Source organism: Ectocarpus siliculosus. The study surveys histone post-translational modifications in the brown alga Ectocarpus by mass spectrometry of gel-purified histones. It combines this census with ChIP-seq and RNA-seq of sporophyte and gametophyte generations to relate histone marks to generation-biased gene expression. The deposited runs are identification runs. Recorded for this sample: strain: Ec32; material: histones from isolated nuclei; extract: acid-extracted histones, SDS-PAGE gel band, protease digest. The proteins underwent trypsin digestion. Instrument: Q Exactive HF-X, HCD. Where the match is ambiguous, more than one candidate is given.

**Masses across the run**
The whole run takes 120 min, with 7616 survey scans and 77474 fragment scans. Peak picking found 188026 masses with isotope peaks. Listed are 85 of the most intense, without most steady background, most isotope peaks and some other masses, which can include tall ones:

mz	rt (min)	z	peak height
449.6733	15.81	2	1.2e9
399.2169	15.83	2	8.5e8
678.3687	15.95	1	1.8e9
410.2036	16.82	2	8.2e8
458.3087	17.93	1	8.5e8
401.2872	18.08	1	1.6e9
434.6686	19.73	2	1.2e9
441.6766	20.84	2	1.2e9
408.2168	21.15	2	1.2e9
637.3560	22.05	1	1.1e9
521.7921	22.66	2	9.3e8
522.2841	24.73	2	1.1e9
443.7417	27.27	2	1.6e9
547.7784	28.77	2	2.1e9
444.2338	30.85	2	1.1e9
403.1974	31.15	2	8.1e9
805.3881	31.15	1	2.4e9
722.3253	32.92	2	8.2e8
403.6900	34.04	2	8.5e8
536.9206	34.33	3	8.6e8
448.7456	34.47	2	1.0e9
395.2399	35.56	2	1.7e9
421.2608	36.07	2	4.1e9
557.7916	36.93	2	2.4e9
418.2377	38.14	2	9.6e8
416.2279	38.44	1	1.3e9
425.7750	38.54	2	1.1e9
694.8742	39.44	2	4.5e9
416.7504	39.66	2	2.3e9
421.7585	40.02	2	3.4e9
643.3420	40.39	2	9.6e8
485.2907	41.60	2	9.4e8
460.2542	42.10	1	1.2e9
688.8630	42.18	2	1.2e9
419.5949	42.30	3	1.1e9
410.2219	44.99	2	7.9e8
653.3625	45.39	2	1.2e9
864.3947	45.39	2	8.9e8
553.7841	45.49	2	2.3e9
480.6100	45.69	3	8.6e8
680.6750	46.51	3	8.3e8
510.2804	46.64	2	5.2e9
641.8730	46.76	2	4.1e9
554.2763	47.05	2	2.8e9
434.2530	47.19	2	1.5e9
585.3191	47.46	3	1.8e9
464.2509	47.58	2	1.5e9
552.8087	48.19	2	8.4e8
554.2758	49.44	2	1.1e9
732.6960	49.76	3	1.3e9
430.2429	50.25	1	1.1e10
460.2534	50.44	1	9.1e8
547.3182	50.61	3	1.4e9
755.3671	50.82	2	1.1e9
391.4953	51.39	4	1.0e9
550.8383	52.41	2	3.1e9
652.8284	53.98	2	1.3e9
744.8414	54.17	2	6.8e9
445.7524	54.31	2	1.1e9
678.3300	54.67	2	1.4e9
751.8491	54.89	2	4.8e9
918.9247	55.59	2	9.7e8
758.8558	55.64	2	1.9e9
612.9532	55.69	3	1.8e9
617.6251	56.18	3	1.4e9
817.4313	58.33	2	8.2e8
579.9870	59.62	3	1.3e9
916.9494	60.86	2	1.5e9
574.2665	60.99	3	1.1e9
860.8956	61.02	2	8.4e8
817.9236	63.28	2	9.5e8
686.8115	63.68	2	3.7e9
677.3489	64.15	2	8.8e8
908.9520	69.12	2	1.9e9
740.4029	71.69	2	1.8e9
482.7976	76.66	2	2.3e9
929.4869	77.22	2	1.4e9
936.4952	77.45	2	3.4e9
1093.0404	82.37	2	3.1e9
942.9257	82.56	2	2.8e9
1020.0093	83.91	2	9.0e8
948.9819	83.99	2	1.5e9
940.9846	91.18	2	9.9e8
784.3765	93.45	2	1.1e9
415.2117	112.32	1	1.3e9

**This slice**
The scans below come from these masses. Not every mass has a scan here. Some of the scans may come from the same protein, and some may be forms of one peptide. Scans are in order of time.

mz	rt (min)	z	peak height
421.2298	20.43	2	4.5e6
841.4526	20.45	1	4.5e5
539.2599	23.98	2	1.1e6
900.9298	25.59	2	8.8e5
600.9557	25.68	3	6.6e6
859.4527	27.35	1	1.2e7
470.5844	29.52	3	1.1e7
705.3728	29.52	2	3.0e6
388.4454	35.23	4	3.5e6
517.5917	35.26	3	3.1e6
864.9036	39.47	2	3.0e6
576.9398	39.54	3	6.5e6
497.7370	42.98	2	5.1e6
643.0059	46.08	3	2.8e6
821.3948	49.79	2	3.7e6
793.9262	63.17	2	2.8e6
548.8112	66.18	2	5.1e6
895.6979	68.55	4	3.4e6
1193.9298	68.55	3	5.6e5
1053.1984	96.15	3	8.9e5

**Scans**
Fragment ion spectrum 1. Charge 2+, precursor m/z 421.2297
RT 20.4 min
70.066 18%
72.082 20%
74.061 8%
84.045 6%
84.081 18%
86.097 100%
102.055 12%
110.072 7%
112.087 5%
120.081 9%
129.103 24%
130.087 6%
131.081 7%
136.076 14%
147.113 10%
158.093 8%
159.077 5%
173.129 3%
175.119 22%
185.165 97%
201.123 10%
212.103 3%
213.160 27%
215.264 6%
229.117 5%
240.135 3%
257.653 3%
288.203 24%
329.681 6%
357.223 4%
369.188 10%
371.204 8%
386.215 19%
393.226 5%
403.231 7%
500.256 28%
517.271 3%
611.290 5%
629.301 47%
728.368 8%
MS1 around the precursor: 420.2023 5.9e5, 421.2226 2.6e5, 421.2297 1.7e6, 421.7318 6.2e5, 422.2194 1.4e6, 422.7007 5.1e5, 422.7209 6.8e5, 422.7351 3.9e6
Interpreted peaks: 175.119 (y1 +R); 386.215 (y3 +PN); 500.256 (y4 +N); 629.301 (y5 +E); 728.368 (y6 +V); 213.160 (b2 +IV); 158.093 (y1-NH3); 369.188 (y3-NH3); 611.290 (y5-H2O); 185.165 (a2); 201.123 (int(VE-CO)); 212.103 (int(NP)); 229.117 (int(VE)); 70.066 (imm. P); 72.082 (imm. V); 84.045 (imm. E-H2O); 86.097 (imm. L/I); 102.055 (imm. E); 112.087 (imm. R-NH3)
Possible sequences:
#1 IVENPNR 0.99

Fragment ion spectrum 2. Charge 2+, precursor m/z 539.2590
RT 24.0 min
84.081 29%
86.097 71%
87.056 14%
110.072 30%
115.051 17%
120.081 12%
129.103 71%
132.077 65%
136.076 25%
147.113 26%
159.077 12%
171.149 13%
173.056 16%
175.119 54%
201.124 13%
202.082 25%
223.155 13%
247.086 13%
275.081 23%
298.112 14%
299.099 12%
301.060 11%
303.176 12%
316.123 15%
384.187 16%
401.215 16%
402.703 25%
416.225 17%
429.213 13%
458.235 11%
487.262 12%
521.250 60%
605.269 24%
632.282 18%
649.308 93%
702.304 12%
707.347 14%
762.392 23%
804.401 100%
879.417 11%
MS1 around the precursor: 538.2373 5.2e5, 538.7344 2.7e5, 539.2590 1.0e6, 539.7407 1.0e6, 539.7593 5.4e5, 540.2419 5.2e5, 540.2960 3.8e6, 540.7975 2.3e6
Interpreted peaks: 175.119 (y1 +R); 303.176 (y2 +Q); 521.250 (y4 +SM); 649.308 (y5 +Q); 762.392 (y6 +I); 115.051 (b2 +GG); 202.082 (b3 +S); 316.123 (b4 +N); 429.213 (b5 +I); 632.282 (y5-NH3); 298.112 (b4-H2O); 299.099 (b4-NH3); 87.056 (a2); 401.215 (a5); 86.097 (imm. L/I)
Possible sequences:
#1 GGSNIQSMQR 0.99

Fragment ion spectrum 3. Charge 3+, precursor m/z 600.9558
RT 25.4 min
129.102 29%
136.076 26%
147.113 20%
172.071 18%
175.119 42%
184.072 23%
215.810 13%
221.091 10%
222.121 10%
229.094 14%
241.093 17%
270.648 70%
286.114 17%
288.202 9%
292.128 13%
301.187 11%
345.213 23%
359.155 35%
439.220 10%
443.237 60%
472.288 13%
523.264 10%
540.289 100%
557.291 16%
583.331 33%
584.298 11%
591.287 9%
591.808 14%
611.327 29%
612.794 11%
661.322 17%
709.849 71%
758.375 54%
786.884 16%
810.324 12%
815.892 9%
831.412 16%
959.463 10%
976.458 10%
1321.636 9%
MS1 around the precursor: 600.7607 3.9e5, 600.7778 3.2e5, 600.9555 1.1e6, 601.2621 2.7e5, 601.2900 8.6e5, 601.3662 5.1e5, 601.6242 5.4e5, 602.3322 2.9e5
Interpreted peaks: 175.119 (y1 +R); 443.237 (y5); 222.121 (y5^2); 540.289 (y6 +P); 270.648 (y6^2); 611.327 (y7 +A); 831.412 (y9 +GY); 959.463 (y10 +Q); 612.794 (y12^2 +HQ); 1321.636 (y13 +P); 661.322 (y13^2); 709.849 (y14^2 +P); 758.375 (y15^2 +P); 786.884 (y16^2 +G); 172.071 (b3 +GGG); 229.094 (b4 +G); 286.114 (b5 +G); 523.264 (y6-NH3); 221.091 (int(GY)); 292.128 (int(GYA)); 136.076 (imm. Y)
Possible sequences:
#1 GGGGGPPPHQQGYAPPGGGR 0.99

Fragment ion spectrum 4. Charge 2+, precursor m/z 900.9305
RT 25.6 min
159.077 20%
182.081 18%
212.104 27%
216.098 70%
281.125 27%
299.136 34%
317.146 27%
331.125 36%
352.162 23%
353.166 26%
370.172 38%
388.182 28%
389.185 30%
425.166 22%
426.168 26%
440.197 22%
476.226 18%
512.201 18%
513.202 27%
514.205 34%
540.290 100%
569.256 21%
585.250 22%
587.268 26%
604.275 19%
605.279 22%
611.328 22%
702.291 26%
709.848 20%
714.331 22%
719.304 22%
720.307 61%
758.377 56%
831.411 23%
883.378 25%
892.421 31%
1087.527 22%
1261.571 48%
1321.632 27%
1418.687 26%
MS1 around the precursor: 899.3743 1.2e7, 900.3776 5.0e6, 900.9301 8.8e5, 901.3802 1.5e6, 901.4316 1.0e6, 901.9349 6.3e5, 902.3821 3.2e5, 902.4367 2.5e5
The same neutral mass as scan 3, at another charge and at about the same time. The peaks in common include scan 3's y6, y7, y9, y13, y14^2 and y15^2.
Interpreted peaks: 540.290 (y6); 611.328 (y7 +A); 831.411 (y9 +GY); 1087.527 (y11 +QQ); 1321.632 (y13 +PH); 1418.687 (y14 +P); 709.848 (y14^2); 758.377 (y15^2 +P); 714.331 (b9); 1261.571 (b14); 892.421 (precursor-NH3^2); 212.104 (int(GGP))
Possible sequences:
#1 GGGGGPPPHQQGYAPPGGGR 0.90

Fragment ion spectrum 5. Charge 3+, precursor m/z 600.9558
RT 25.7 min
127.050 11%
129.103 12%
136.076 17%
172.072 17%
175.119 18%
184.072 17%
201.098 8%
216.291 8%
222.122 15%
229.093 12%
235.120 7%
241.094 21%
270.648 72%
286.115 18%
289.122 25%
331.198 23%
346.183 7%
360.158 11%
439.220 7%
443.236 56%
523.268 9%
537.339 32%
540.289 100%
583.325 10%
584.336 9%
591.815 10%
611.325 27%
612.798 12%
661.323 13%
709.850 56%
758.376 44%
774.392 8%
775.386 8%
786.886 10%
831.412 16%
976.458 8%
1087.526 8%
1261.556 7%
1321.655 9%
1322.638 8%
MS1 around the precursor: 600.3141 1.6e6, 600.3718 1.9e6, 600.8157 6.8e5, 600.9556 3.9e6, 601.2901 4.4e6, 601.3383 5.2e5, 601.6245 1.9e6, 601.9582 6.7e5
Same precursor as scan 3 and at about the same time. Recurring here: that scan's y6^2, y7, y9, y12^2, y13^2, y14^2, y15^2 and y16^2.
Interpreted peaks: 175.119 (y1 +R); 346.183 (y4 +GGG); 443.236 (y5 +P); 222.122 (y5^2); 540.289 (y6 +P); 270.648 (y6^2); 611.325 (y7 +A); 774.392 (y8 +Y); 831.412 (y9 +G); 1087.526 (y11 +QQ); 612.798 (y12^2 +H); 661.323 (y13^2 +P); 709.850 (y14^2 +P); 758.376 (y15^2 +P); 786.886 (y16^2 +G); 172.072 (b3 +GGG); 229.093 (b4 +G); 286.115 (b5 +G); 201.098 (a4); 235.120 (int(PH)); 136.076 (imm. Y)
Possible sequences:
#1 GGGGGPPPHQQGYAPPGGGR 0.99

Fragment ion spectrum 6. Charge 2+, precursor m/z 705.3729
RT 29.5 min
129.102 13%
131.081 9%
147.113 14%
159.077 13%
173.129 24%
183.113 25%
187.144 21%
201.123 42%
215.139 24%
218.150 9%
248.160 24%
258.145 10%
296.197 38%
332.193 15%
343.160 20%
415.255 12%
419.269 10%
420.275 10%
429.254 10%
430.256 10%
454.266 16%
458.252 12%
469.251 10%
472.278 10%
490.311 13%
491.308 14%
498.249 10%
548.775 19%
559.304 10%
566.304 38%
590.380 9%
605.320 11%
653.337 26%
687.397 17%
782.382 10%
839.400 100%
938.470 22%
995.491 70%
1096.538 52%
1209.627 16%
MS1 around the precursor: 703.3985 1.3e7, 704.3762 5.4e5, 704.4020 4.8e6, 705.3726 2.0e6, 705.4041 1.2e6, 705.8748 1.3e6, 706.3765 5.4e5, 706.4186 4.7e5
Interpreted peaks: 147.113 (y1 +K); 218.150 (y2 +A); 332.193 (y3 +N); 469.251 (y4 +H); 566.304 (y5 +P); 653.337 (y6 +S); 782.382 (y7 +E); 839.400 (y8 +G); 938.470 (y9 +V); 995.491 (y10 +G); 498.249 (y10^2); 1096.538 (y11 +T); 548.775 (y11^2); 1209.627 (y12 +L); 605.320 (y12^2); 201.123 (b2 +VT); 415.255 (b4 +LT); 472.278 (b5 +G); 129.102 (y1-H2O); 183.113 (b2-H2O); 296.197 (b3-H2O); 454.266 (b5-H2O); 173.129 (a2); 131.081 (int(TG-CO)); 159.077 (int(TG)); 187.144 (int(TL-CO)); 215.139 (int(TL)); 258.145 (int(TGV)); 343.160 (int(GVGE))
Possible sequences:
#1 VTLTGVGESPHNAK 0.99

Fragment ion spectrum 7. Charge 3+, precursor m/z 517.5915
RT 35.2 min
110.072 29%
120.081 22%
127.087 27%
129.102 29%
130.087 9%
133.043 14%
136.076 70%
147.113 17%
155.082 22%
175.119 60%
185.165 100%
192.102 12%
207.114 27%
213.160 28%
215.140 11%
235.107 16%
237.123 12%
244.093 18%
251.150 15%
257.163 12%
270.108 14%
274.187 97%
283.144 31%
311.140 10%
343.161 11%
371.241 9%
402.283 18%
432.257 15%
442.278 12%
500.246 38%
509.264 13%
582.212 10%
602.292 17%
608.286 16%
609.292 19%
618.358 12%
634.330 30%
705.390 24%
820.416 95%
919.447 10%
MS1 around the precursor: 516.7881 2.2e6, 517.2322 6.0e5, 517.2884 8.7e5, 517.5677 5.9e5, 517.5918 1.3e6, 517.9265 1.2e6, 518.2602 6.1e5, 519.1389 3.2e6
Interpreted peaks: 147.113 (y1 +K); 402.283 (y3 +VR); 919.447 (y8); 602.292 (y10^2 +HF); 235.107 (b2 +AY); 129.102 (y1-H2O); 130.087 (y1-NH3); 207.114 (a2); 500.246 (int(EDVR)); 110.072 (imm. H); 120.081 (imm. F); 136.076 (imm. Y)
Possible sequences:
#1 AYLHFSGEEDVRK 0.90
Likely interfering peptide: VIDSSVVASR, 2+, precursor 516.79. Ions: 175.119 (y1); 213.160 (b2); 432.257 (y4); 618.358 (y6); 705.390 (y7); 820.416 (y8)

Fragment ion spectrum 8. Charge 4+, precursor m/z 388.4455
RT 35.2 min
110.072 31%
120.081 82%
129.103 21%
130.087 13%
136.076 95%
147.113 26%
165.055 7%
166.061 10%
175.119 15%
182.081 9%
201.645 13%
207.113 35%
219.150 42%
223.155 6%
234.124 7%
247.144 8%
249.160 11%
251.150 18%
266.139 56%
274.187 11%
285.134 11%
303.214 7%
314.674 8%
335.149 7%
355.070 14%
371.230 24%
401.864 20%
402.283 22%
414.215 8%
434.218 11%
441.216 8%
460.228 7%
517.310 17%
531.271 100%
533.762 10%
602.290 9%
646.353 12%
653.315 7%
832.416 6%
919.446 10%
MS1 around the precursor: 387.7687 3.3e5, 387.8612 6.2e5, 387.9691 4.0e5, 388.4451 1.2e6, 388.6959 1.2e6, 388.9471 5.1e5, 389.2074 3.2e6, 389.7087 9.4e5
The same neutral mass as scan 7, in a different charge state and at about the same time. The peaks in common include that scan's y1, y3, y8 and y10^2.
Interpreted peaks: 147.113 (y1 +K); 303.214 (y2 +R); 402.283 (y3 +V); 201.645 (y3^2); 517.310 (y4 +D); 646.353 (y5 +E); 832.416 (y7 +GE); 919.446 (y8 +S); 460.228 (y8^2); 533.762 (y9^2 +F); 602.290 (y10^2 +H); 401.864 (y10^3); 129.103 (y1-H2O); 130.087 (y1-NH3); 314.674 (y5-H2O^2); 234.124 (b4-H2O^2); 207.113 (a2); 223.155 (int(LH-CO)); 251.150 (int(LH)); 285.134 (int(HF)); 414.215 (int(YLH)); 110.072 (imm. H); 120.081 (imm. F); 136.076 (imm. Y)
Possible sequences:
#1 AYLHFSGEEDVRK 0.99

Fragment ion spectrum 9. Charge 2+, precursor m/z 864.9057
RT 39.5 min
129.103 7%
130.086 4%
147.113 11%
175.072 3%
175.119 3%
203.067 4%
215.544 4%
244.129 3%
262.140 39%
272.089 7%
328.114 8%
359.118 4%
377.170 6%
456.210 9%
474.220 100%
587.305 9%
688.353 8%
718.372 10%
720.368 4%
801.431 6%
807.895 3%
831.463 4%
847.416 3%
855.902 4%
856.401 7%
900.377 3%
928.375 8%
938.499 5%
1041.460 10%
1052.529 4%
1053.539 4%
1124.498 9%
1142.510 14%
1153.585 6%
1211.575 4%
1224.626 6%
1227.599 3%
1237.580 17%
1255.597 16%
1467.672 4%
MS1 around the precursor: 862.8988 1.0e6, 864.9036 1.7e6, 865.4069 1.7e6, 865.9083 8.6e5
Interpreted peaks: 147.113 (y1 +K); 262.140 (y2 +D); 377.170 (y3 +D); 474.220 (y4 +P); 587.305 (y5 +I); 688.353 (y6 +T); 801.431 (y7 +L); 938.499 (y8 +H); 1052.529 (y9 +N); 1153.585 (y10 +T); 1224.626 (y11 +A); 720.368 (y13^2 +SQ); 203.067 (b2 +DS); 928.375 (b9); 1041.460 (b10 +L); 1142.510 (b11 +T); 1255.597 (b12 +I); 1467.672 (b14 +PD); 129.103 (y1-H2O); 130.086 (y1-NH3); 244.129 (y2-H2O); 456.210 (y4-H2O); 272.089 (b3-H2O); 359.118 (b4-H2O); 1124.498 (b11-H2O); 1237.580 (b12-H2O); 175.072 (a2); 900.377 (a9); 1227.599 (a12); 855.902 (precursor-H2O^2); 856.401 (precursor-NH3^2); 328.114 (int(PDD)); 1053.539 (y9 isotope)
Possible sequences:
#1 DSSSQATNHLTIPDDK 0.99

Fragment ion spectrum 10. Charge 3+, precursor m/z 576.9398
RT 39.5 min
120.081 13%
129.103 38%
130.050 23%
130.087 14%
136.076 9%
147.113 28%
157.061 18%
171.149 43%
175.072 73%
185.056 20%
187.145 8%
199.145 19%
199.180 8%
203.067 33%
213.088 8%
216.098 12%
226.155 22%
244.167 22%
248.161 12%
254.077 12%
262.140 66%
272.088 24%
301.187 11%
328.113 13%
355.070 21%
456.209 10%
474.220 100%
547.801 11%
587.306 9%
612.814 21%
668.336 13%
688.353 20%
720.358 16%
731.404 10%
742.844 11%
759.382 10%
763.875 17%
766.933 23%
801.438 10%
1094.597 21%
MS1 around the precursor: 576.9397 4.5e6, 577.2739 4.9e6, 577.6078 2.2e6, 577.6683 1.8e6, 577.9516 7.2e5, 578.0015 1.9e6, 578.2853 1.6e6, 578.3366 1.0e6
The same neutral mass as scan 9, in a different charge state and at about the same time. Shared peaks include that scan's b2, y1, y2, y4, y5, y6, y7 and y13^2.
Interpreted peaks: 147.113 (y1 +K); 262.140 (y2 +D); 474.220 (y4 +PD); 587.306 (y5 +I); 688.353 (y6 +T); 801.438 (y7 +L); 612.814 (y11^2); 720.358 (y13^2 +SQ); 763.875 (y14^2 +S); 203.067 (b2 +DS); 129.103 (y1-H2O); 130.087 (y1-NH3); 456.209 (y4-H2O); 668.336 (y12-NH3^2); 185.056 (b2-H2O); 272.088 (b3-H2O); 175.072 (a2); 213.088 (int(PD)); 216.098 (int(SQ)); 328.113 (int(PDD))
Possible sequences:
#1 DSSSQATNHLTIPDDK 0.99

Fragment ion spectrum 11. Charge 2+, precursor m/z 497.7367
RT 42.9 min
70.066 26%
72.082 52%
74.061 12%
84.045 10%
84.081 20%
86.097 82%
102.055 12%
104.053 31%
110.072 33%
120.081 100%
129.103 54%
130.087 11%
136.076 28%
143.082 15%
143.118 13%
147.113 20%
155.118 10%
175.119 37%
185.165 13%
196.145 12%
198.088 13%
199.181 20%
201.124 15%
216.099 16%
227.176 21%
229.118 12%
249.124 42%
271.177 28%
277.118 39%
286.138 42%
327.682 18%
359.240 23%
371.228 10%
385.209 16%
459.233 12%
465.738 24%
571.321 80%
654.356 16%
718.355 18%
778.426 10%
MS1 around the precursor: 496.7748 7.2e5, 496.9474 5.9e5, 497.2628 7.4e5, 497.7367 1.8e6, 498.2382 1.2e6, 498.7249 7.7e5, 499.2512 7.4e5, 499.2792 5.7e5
Interpreted peaks: 175.119 (y1 +R); 359.240 (y3 +LA); 571.321 (y5 +PD); 718.355 (y6 +M[+15.9949]); 277.118 (b2 +FE); 654.356 (y6-CH4SO); 249.124 (a2); 465.738 (precursor-CH4SO^2); 201.124 (int(DL-CO)); 229.118 (int(DL)); 70.066 (imm. P); 84.045 (imm. E-H2O); 86.097 (imm. L/I); 102.055 (imm. E); 104.053 (imm. M); 120.081 (imm. F)
Possible sequences:
#1 FEM[+15.9949]PDLAR 0.99

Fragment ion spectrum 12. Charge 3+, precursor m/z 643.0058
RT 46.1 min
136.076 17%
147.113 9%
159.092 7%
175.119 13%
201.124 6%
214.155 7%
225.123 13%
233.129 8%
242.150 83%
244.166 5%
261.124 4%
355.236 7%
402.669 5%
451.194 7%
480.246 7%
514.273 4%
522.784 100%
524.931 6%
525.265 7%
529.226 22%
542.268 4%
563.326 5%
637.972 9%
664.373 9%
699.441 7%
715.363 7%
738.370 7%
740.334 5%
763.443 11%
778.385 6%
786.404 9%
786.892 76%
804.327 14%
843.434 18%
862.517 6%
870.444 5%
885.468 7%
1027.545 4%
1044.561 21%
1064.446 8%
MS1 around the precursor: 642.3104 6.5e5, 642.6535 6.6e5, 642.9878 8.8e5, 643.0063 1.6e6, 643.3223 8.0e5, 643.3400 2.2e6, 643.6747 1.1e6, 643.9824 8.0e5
Interpreted peaks: 175.119 (y1 +R); 1044.561 (y9); 522.784 (y9^2); 738.370 (y13^2); 786.892 (y14^2 +P); 524.931 (y14^3); 843.434 (y15^2 +I); 242.150 (b2 +IQ); 355.236 (b3 +I); 514.273 (y9-NH3^2); 778.385 (y14-NH3^2); 225.123 (b2-NH3); 214.155 (a2); 233.129 (int(YP-CO)); 261.124 (int(YP)); 529.226 (int(PSQTD)); 136.076 (imm. Y); 525.265 (y14^3 isotope)
Possible sequences:
#1 IQIPSQTDPGTYPPTRR 0.90
Likely interfering peptide: RPSSNM[+15.9949]DPYVVTGM[+15.9949]IVK, 3+, precursor 642.65. Ions: 147.113 (y1); 542.268 (b5); 563.326 (y5); 664.373 (y6); 763.443 (y7); 804.327 (b7); 1064.446 (b9)

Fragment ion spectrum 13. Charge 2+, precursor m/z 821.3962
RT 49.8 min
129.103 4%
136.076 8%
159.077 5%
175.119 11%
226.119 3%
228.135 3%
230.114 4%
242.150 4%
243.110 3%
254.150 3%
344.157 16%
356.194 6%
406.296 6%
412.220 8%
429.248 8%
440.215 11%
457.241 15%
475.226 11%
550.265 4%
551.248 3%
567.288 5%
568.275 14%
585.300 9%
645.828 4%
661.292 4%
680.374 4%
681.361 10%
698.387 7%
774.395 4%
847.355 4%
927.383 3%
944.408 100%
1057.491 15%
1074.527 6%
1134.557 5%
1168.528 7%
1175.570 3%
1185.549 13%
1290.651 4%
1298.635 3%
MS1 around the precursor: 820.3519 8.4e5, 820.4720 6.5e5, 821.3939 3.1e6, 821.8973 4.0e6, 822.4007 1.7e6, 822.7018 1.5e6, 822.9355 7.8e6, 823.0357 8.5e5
Interpreted peaks: 175.119 (y1 +R); 475.226 (y4 +AND); 661.292 (y6 +AD); 847.355 (y8 +GE); 944.408 (y9 +P); 1057.491 (y10 +I); 1185.549 (y11 +Q); 1298.635 (y12 +I); 159.077 (b2 +TG); 230.114 (b3 +A); 344.157 (b4 +N); 457.241 (b5 +I); 585.300 (b6 +Q); 698.387 (b7 +I); 927.383 (y9-NH3); 1168.528 (y11-NH3); 440.215 (b5-NH3); 567.288 (b6-H2O); 568.275 (b6-NH3); 680.374 (b7-H2O); 681.361 (b7-NH3); 429.248 (a5); 228.135 (int(NI)); 242.150 (int(IQ)); 243.110 (int(GAN)); 356.194 (int(NIQ))
Possible sequences:
#1 TGANIQIPGEADANDR 0.99

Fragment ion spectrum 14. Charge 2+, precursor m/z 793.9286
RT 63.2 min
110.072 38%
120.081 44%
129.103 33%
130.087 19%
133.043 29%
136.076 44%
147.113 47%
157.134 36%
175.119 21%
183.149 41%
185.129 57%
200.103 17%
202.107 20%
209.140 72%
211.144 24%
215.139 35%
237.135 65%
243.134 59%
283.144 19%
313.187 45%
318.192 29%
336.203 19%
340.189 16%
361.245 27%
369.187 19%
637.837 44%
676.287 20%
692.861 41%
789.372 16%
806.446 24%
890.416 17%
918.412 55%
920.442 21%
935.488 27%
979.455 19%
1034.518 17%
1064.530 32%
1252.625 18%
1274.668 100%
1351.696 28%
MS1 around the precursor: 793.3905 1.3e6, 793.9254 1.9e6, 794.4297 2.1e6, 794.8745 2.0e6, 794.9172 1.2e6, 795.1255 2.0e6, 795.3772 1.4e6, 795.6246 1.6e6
Interpreted peaks: 147.113 (y1 +K); 361.245 (y3 +TI); 806.446 (y7); 935.488 (y8 +E); 1064.530 (y9 +E); 1274.668 (y11 +PL); 637.837 (y11^2); 185.129 (b2 +LA); 313.187 (b3 +Q); 129.103 (y1-H2O); 130.087 (y1-NH3); 692.861 (y12-H2O^2); 157.134 (a2); 340.189 (int(PLE)); 133.043 (imm. C(cam))
Possible sequences:
#1 LAQPLEEAC[+57.0215]TITIK 0.99

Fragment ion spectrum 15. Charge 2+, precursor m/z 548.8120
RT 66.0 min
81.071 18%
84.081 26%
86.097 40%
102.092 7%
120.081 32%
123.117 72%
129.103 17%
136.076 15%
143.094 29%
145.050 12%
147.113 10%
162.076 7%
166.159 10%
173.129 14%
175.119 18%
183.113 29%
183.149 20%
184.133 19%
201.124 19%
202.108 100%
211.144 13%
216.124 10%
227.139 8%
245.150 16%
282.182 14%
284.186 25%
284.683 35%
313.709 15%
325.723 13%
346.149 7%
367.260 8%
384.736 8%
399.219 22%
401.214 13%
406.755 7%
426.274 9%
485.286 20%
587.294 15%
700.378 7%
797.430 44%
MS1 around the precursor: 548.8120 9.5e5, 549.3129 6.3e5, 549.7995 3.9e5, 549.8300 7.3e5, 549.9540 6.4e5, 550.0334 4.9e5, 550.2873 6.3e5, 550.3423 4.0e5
Interpreted peaks: 175.119 (y1 +R); 401.214 (y3 +PE); 587.294 (y4 +W); 700.378 (y5 +L); 797.430 (y6 +P); 399.219 (y6^2); 201.124 (b2 +VT); 183.113 (b2-H2O); 282.182 (b3-H2O); 173.129 (a2); 86.097 (imm. L/I)
Possible sequences:
#1 VTVPLWPER 0.99

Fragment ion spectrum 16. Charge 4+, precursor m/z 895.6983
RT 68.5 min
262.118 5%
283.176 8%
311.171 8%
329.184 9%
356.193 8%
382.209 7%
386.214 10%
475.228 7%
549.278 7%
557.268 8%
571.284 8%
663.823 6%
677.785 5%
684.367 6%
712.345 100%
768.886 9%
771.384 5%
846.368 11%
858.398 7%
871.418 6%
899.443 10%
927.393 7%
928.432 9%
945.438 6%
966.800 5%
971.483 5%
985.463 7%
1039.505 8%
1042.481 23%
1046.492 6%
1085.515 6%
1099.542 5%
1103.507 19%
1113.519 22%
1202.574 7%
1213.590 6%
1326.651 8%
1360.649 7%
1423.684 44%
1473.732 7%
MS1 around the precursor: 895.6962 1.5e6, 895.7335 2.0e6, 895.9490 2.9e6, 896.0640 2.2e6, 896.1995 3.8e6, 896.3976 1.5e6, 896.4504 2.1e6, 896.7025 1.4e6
Interpreted peaks: 386.214 (y4); 549.278 (y5 +Y); 871.418 (y9); 928.432 (y10 +G); 985.463 (y11 +G); 1042.481 (y12 +G); 1113.519 (y13 +A); 557.268 (y13^2); 663.823 (y16^2 +GGV); 1423.684 (y17 +P); 712.345 (y17^2); 475.228 (y17^3); 768.886 (y18^2 +I); 899.443 (y21^2 +GGF); 329.184 (b3 +SQI); 571.284 (b5 +NQ); 684.367 (b6 +I); 771.384 (b13^2); 311.171 (b3-H2O); 262.118 (int(GGF)); 356.193 (int(QIN)); 382.209 (int(PGGVA))
Possible sequences:
#1 SQINQIITDRENELQGGFIPGGVAGGGGGAHYGPGR 0.90

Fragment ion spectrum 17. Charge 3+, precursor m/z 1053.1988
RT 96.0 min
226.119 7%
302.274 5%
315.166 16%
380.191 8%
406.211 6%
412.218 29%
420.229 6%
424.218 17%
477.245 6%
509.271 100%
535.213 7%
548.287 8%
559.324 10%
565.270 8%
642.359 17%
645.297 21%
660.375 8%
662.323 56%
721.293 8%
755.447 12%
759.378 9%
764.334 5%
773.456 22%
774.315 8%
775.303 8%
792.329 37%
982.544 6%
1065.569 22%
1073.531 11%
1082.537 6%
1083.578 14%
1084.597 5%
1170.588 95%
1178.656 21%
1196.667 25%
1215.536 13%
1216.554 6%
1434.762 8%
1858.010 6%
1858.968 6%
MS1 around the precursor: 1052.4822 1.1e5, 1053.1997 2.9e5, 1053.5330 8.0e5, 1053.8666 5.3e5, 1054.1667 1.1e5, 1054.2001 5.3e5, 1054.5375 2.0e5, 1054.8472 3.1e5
Interpreted peaks: 315.166 (y3 +PQA); 412.218 (y4 +P); 509.271 (y5 +P); 1073.531 (y11); 1170.588 (y12 +P); 535.213 (b5); 721.293 (b6 +W); 792.329 (b7 +A); 1215.536 (b12); 774.315 (b7-H2O); 775.303 (b7-NH3); 764.334 (a7); 226.119 (int(PQ)); 380.191 (int(PPGQ)); 424.218 (int(PPAGT)); 477.245 (int(PPPGQ)); 559.324 (int(PPPPGI)); 565.270 (int(PPGQAN))
Possible sequences:
#1 DQYGAWAPPAGTPPPPGITIPPPGQANPPPQA 0.90

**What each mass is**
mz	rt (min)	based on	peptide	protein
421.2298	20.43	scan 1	IVENPNR	G-rich sequence factor 1 (D7FVS6)
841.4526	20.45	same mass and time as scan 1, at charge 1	IVENPNR	G-rich sequence factor 1 (D7FVS6)
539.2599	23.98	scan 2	GGSNIQSMQR	K Homology domain-containing protein (D7FLD4)
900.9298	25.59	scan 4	GGGGGPPPHQQGYAPPGGGR	K Homology domain-containing protein (D7FLD4)
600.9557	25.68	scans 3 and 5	GGGGGPPPHQQGYAPPGGGR	K Homology domain-containing protein (D7FLD4)
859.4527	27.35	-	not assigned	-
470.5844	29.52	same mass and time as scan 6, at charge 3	VTLTGVGESPHNAK	K Homology domain-containing protein (D7FLD4)
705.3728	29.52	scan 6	VTLTGVGESPHNAK	K Homology domain-containing protein (D7FLD4)
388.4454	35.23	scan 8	AYLHFSGEEDVRK	G-rich sequence factor 1 (D7FVS6)
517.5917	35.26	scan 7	AYLHFSGEEDVRK	G-rich sequence factor 1 (D7FVS6)
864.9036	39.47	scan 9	DSSSQATNHLTIPDDK	K Homology domain-containing protein (D7FLD4)
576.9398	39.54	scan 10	DSSSQATNHLTIPDDK	K Homology domain-containing protein (D7FLD4)
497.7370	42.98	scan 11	FEM[+15.9949]PDLAR	G-rich sequence factor 1 (D7FVS6)
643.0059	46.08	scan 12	IQIPSQTDPGTYPPTRR	K Homology domain-containing protein (D7FLD4)
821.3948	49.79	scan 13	TGANIQIPGEADANDR	K Homology domain-containing protein (D7FLD4)
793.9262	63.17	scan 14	LAQPLEEAC[+57.0215]TITIK	G-rich sequence factor 1 (D7FVS6)
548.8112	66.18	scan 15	VTVPLWPER	G-rich sequence factor 1 (D7FVS6)
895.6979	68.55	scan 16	SQINQIITDRENELQGGFIPGGVAGGGGGAHYGPGR	K Homology domain-containing protein (D7FLD4)
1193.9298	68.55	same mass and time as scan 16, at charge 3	SQINQIITDRENELQGGFIPGGVAGGGGGAHYGPGR	K Homology domain-containing protein (D7FLD4)
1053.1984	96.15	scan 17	DQYGAWAPPAGTPPPPGITIPPPGQANPPPQA	K Homology domain-containing protein (D7FLD4)

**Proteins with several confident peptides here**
- Scans 1, 7, 8, 11, 14 and 15: 5 peptides of G-rich sequence factor 1 (Esi_0003_0002, D7FVS6). These scans cover residues 151-159, 170-182, 201-214, 241-247 and 256-263 of its 503 residues.
- Scans 2, 3, 4, 5, 6, 9, 10, 12, 13, 16 and 17: 8 peptides of K Homology domain-containing protein (Esi_0159_0027, D7FLD4). These scans cover residues 237-246, 283-334, 353-368, 445-475, 494-513 and 606-637 of its 637 residues.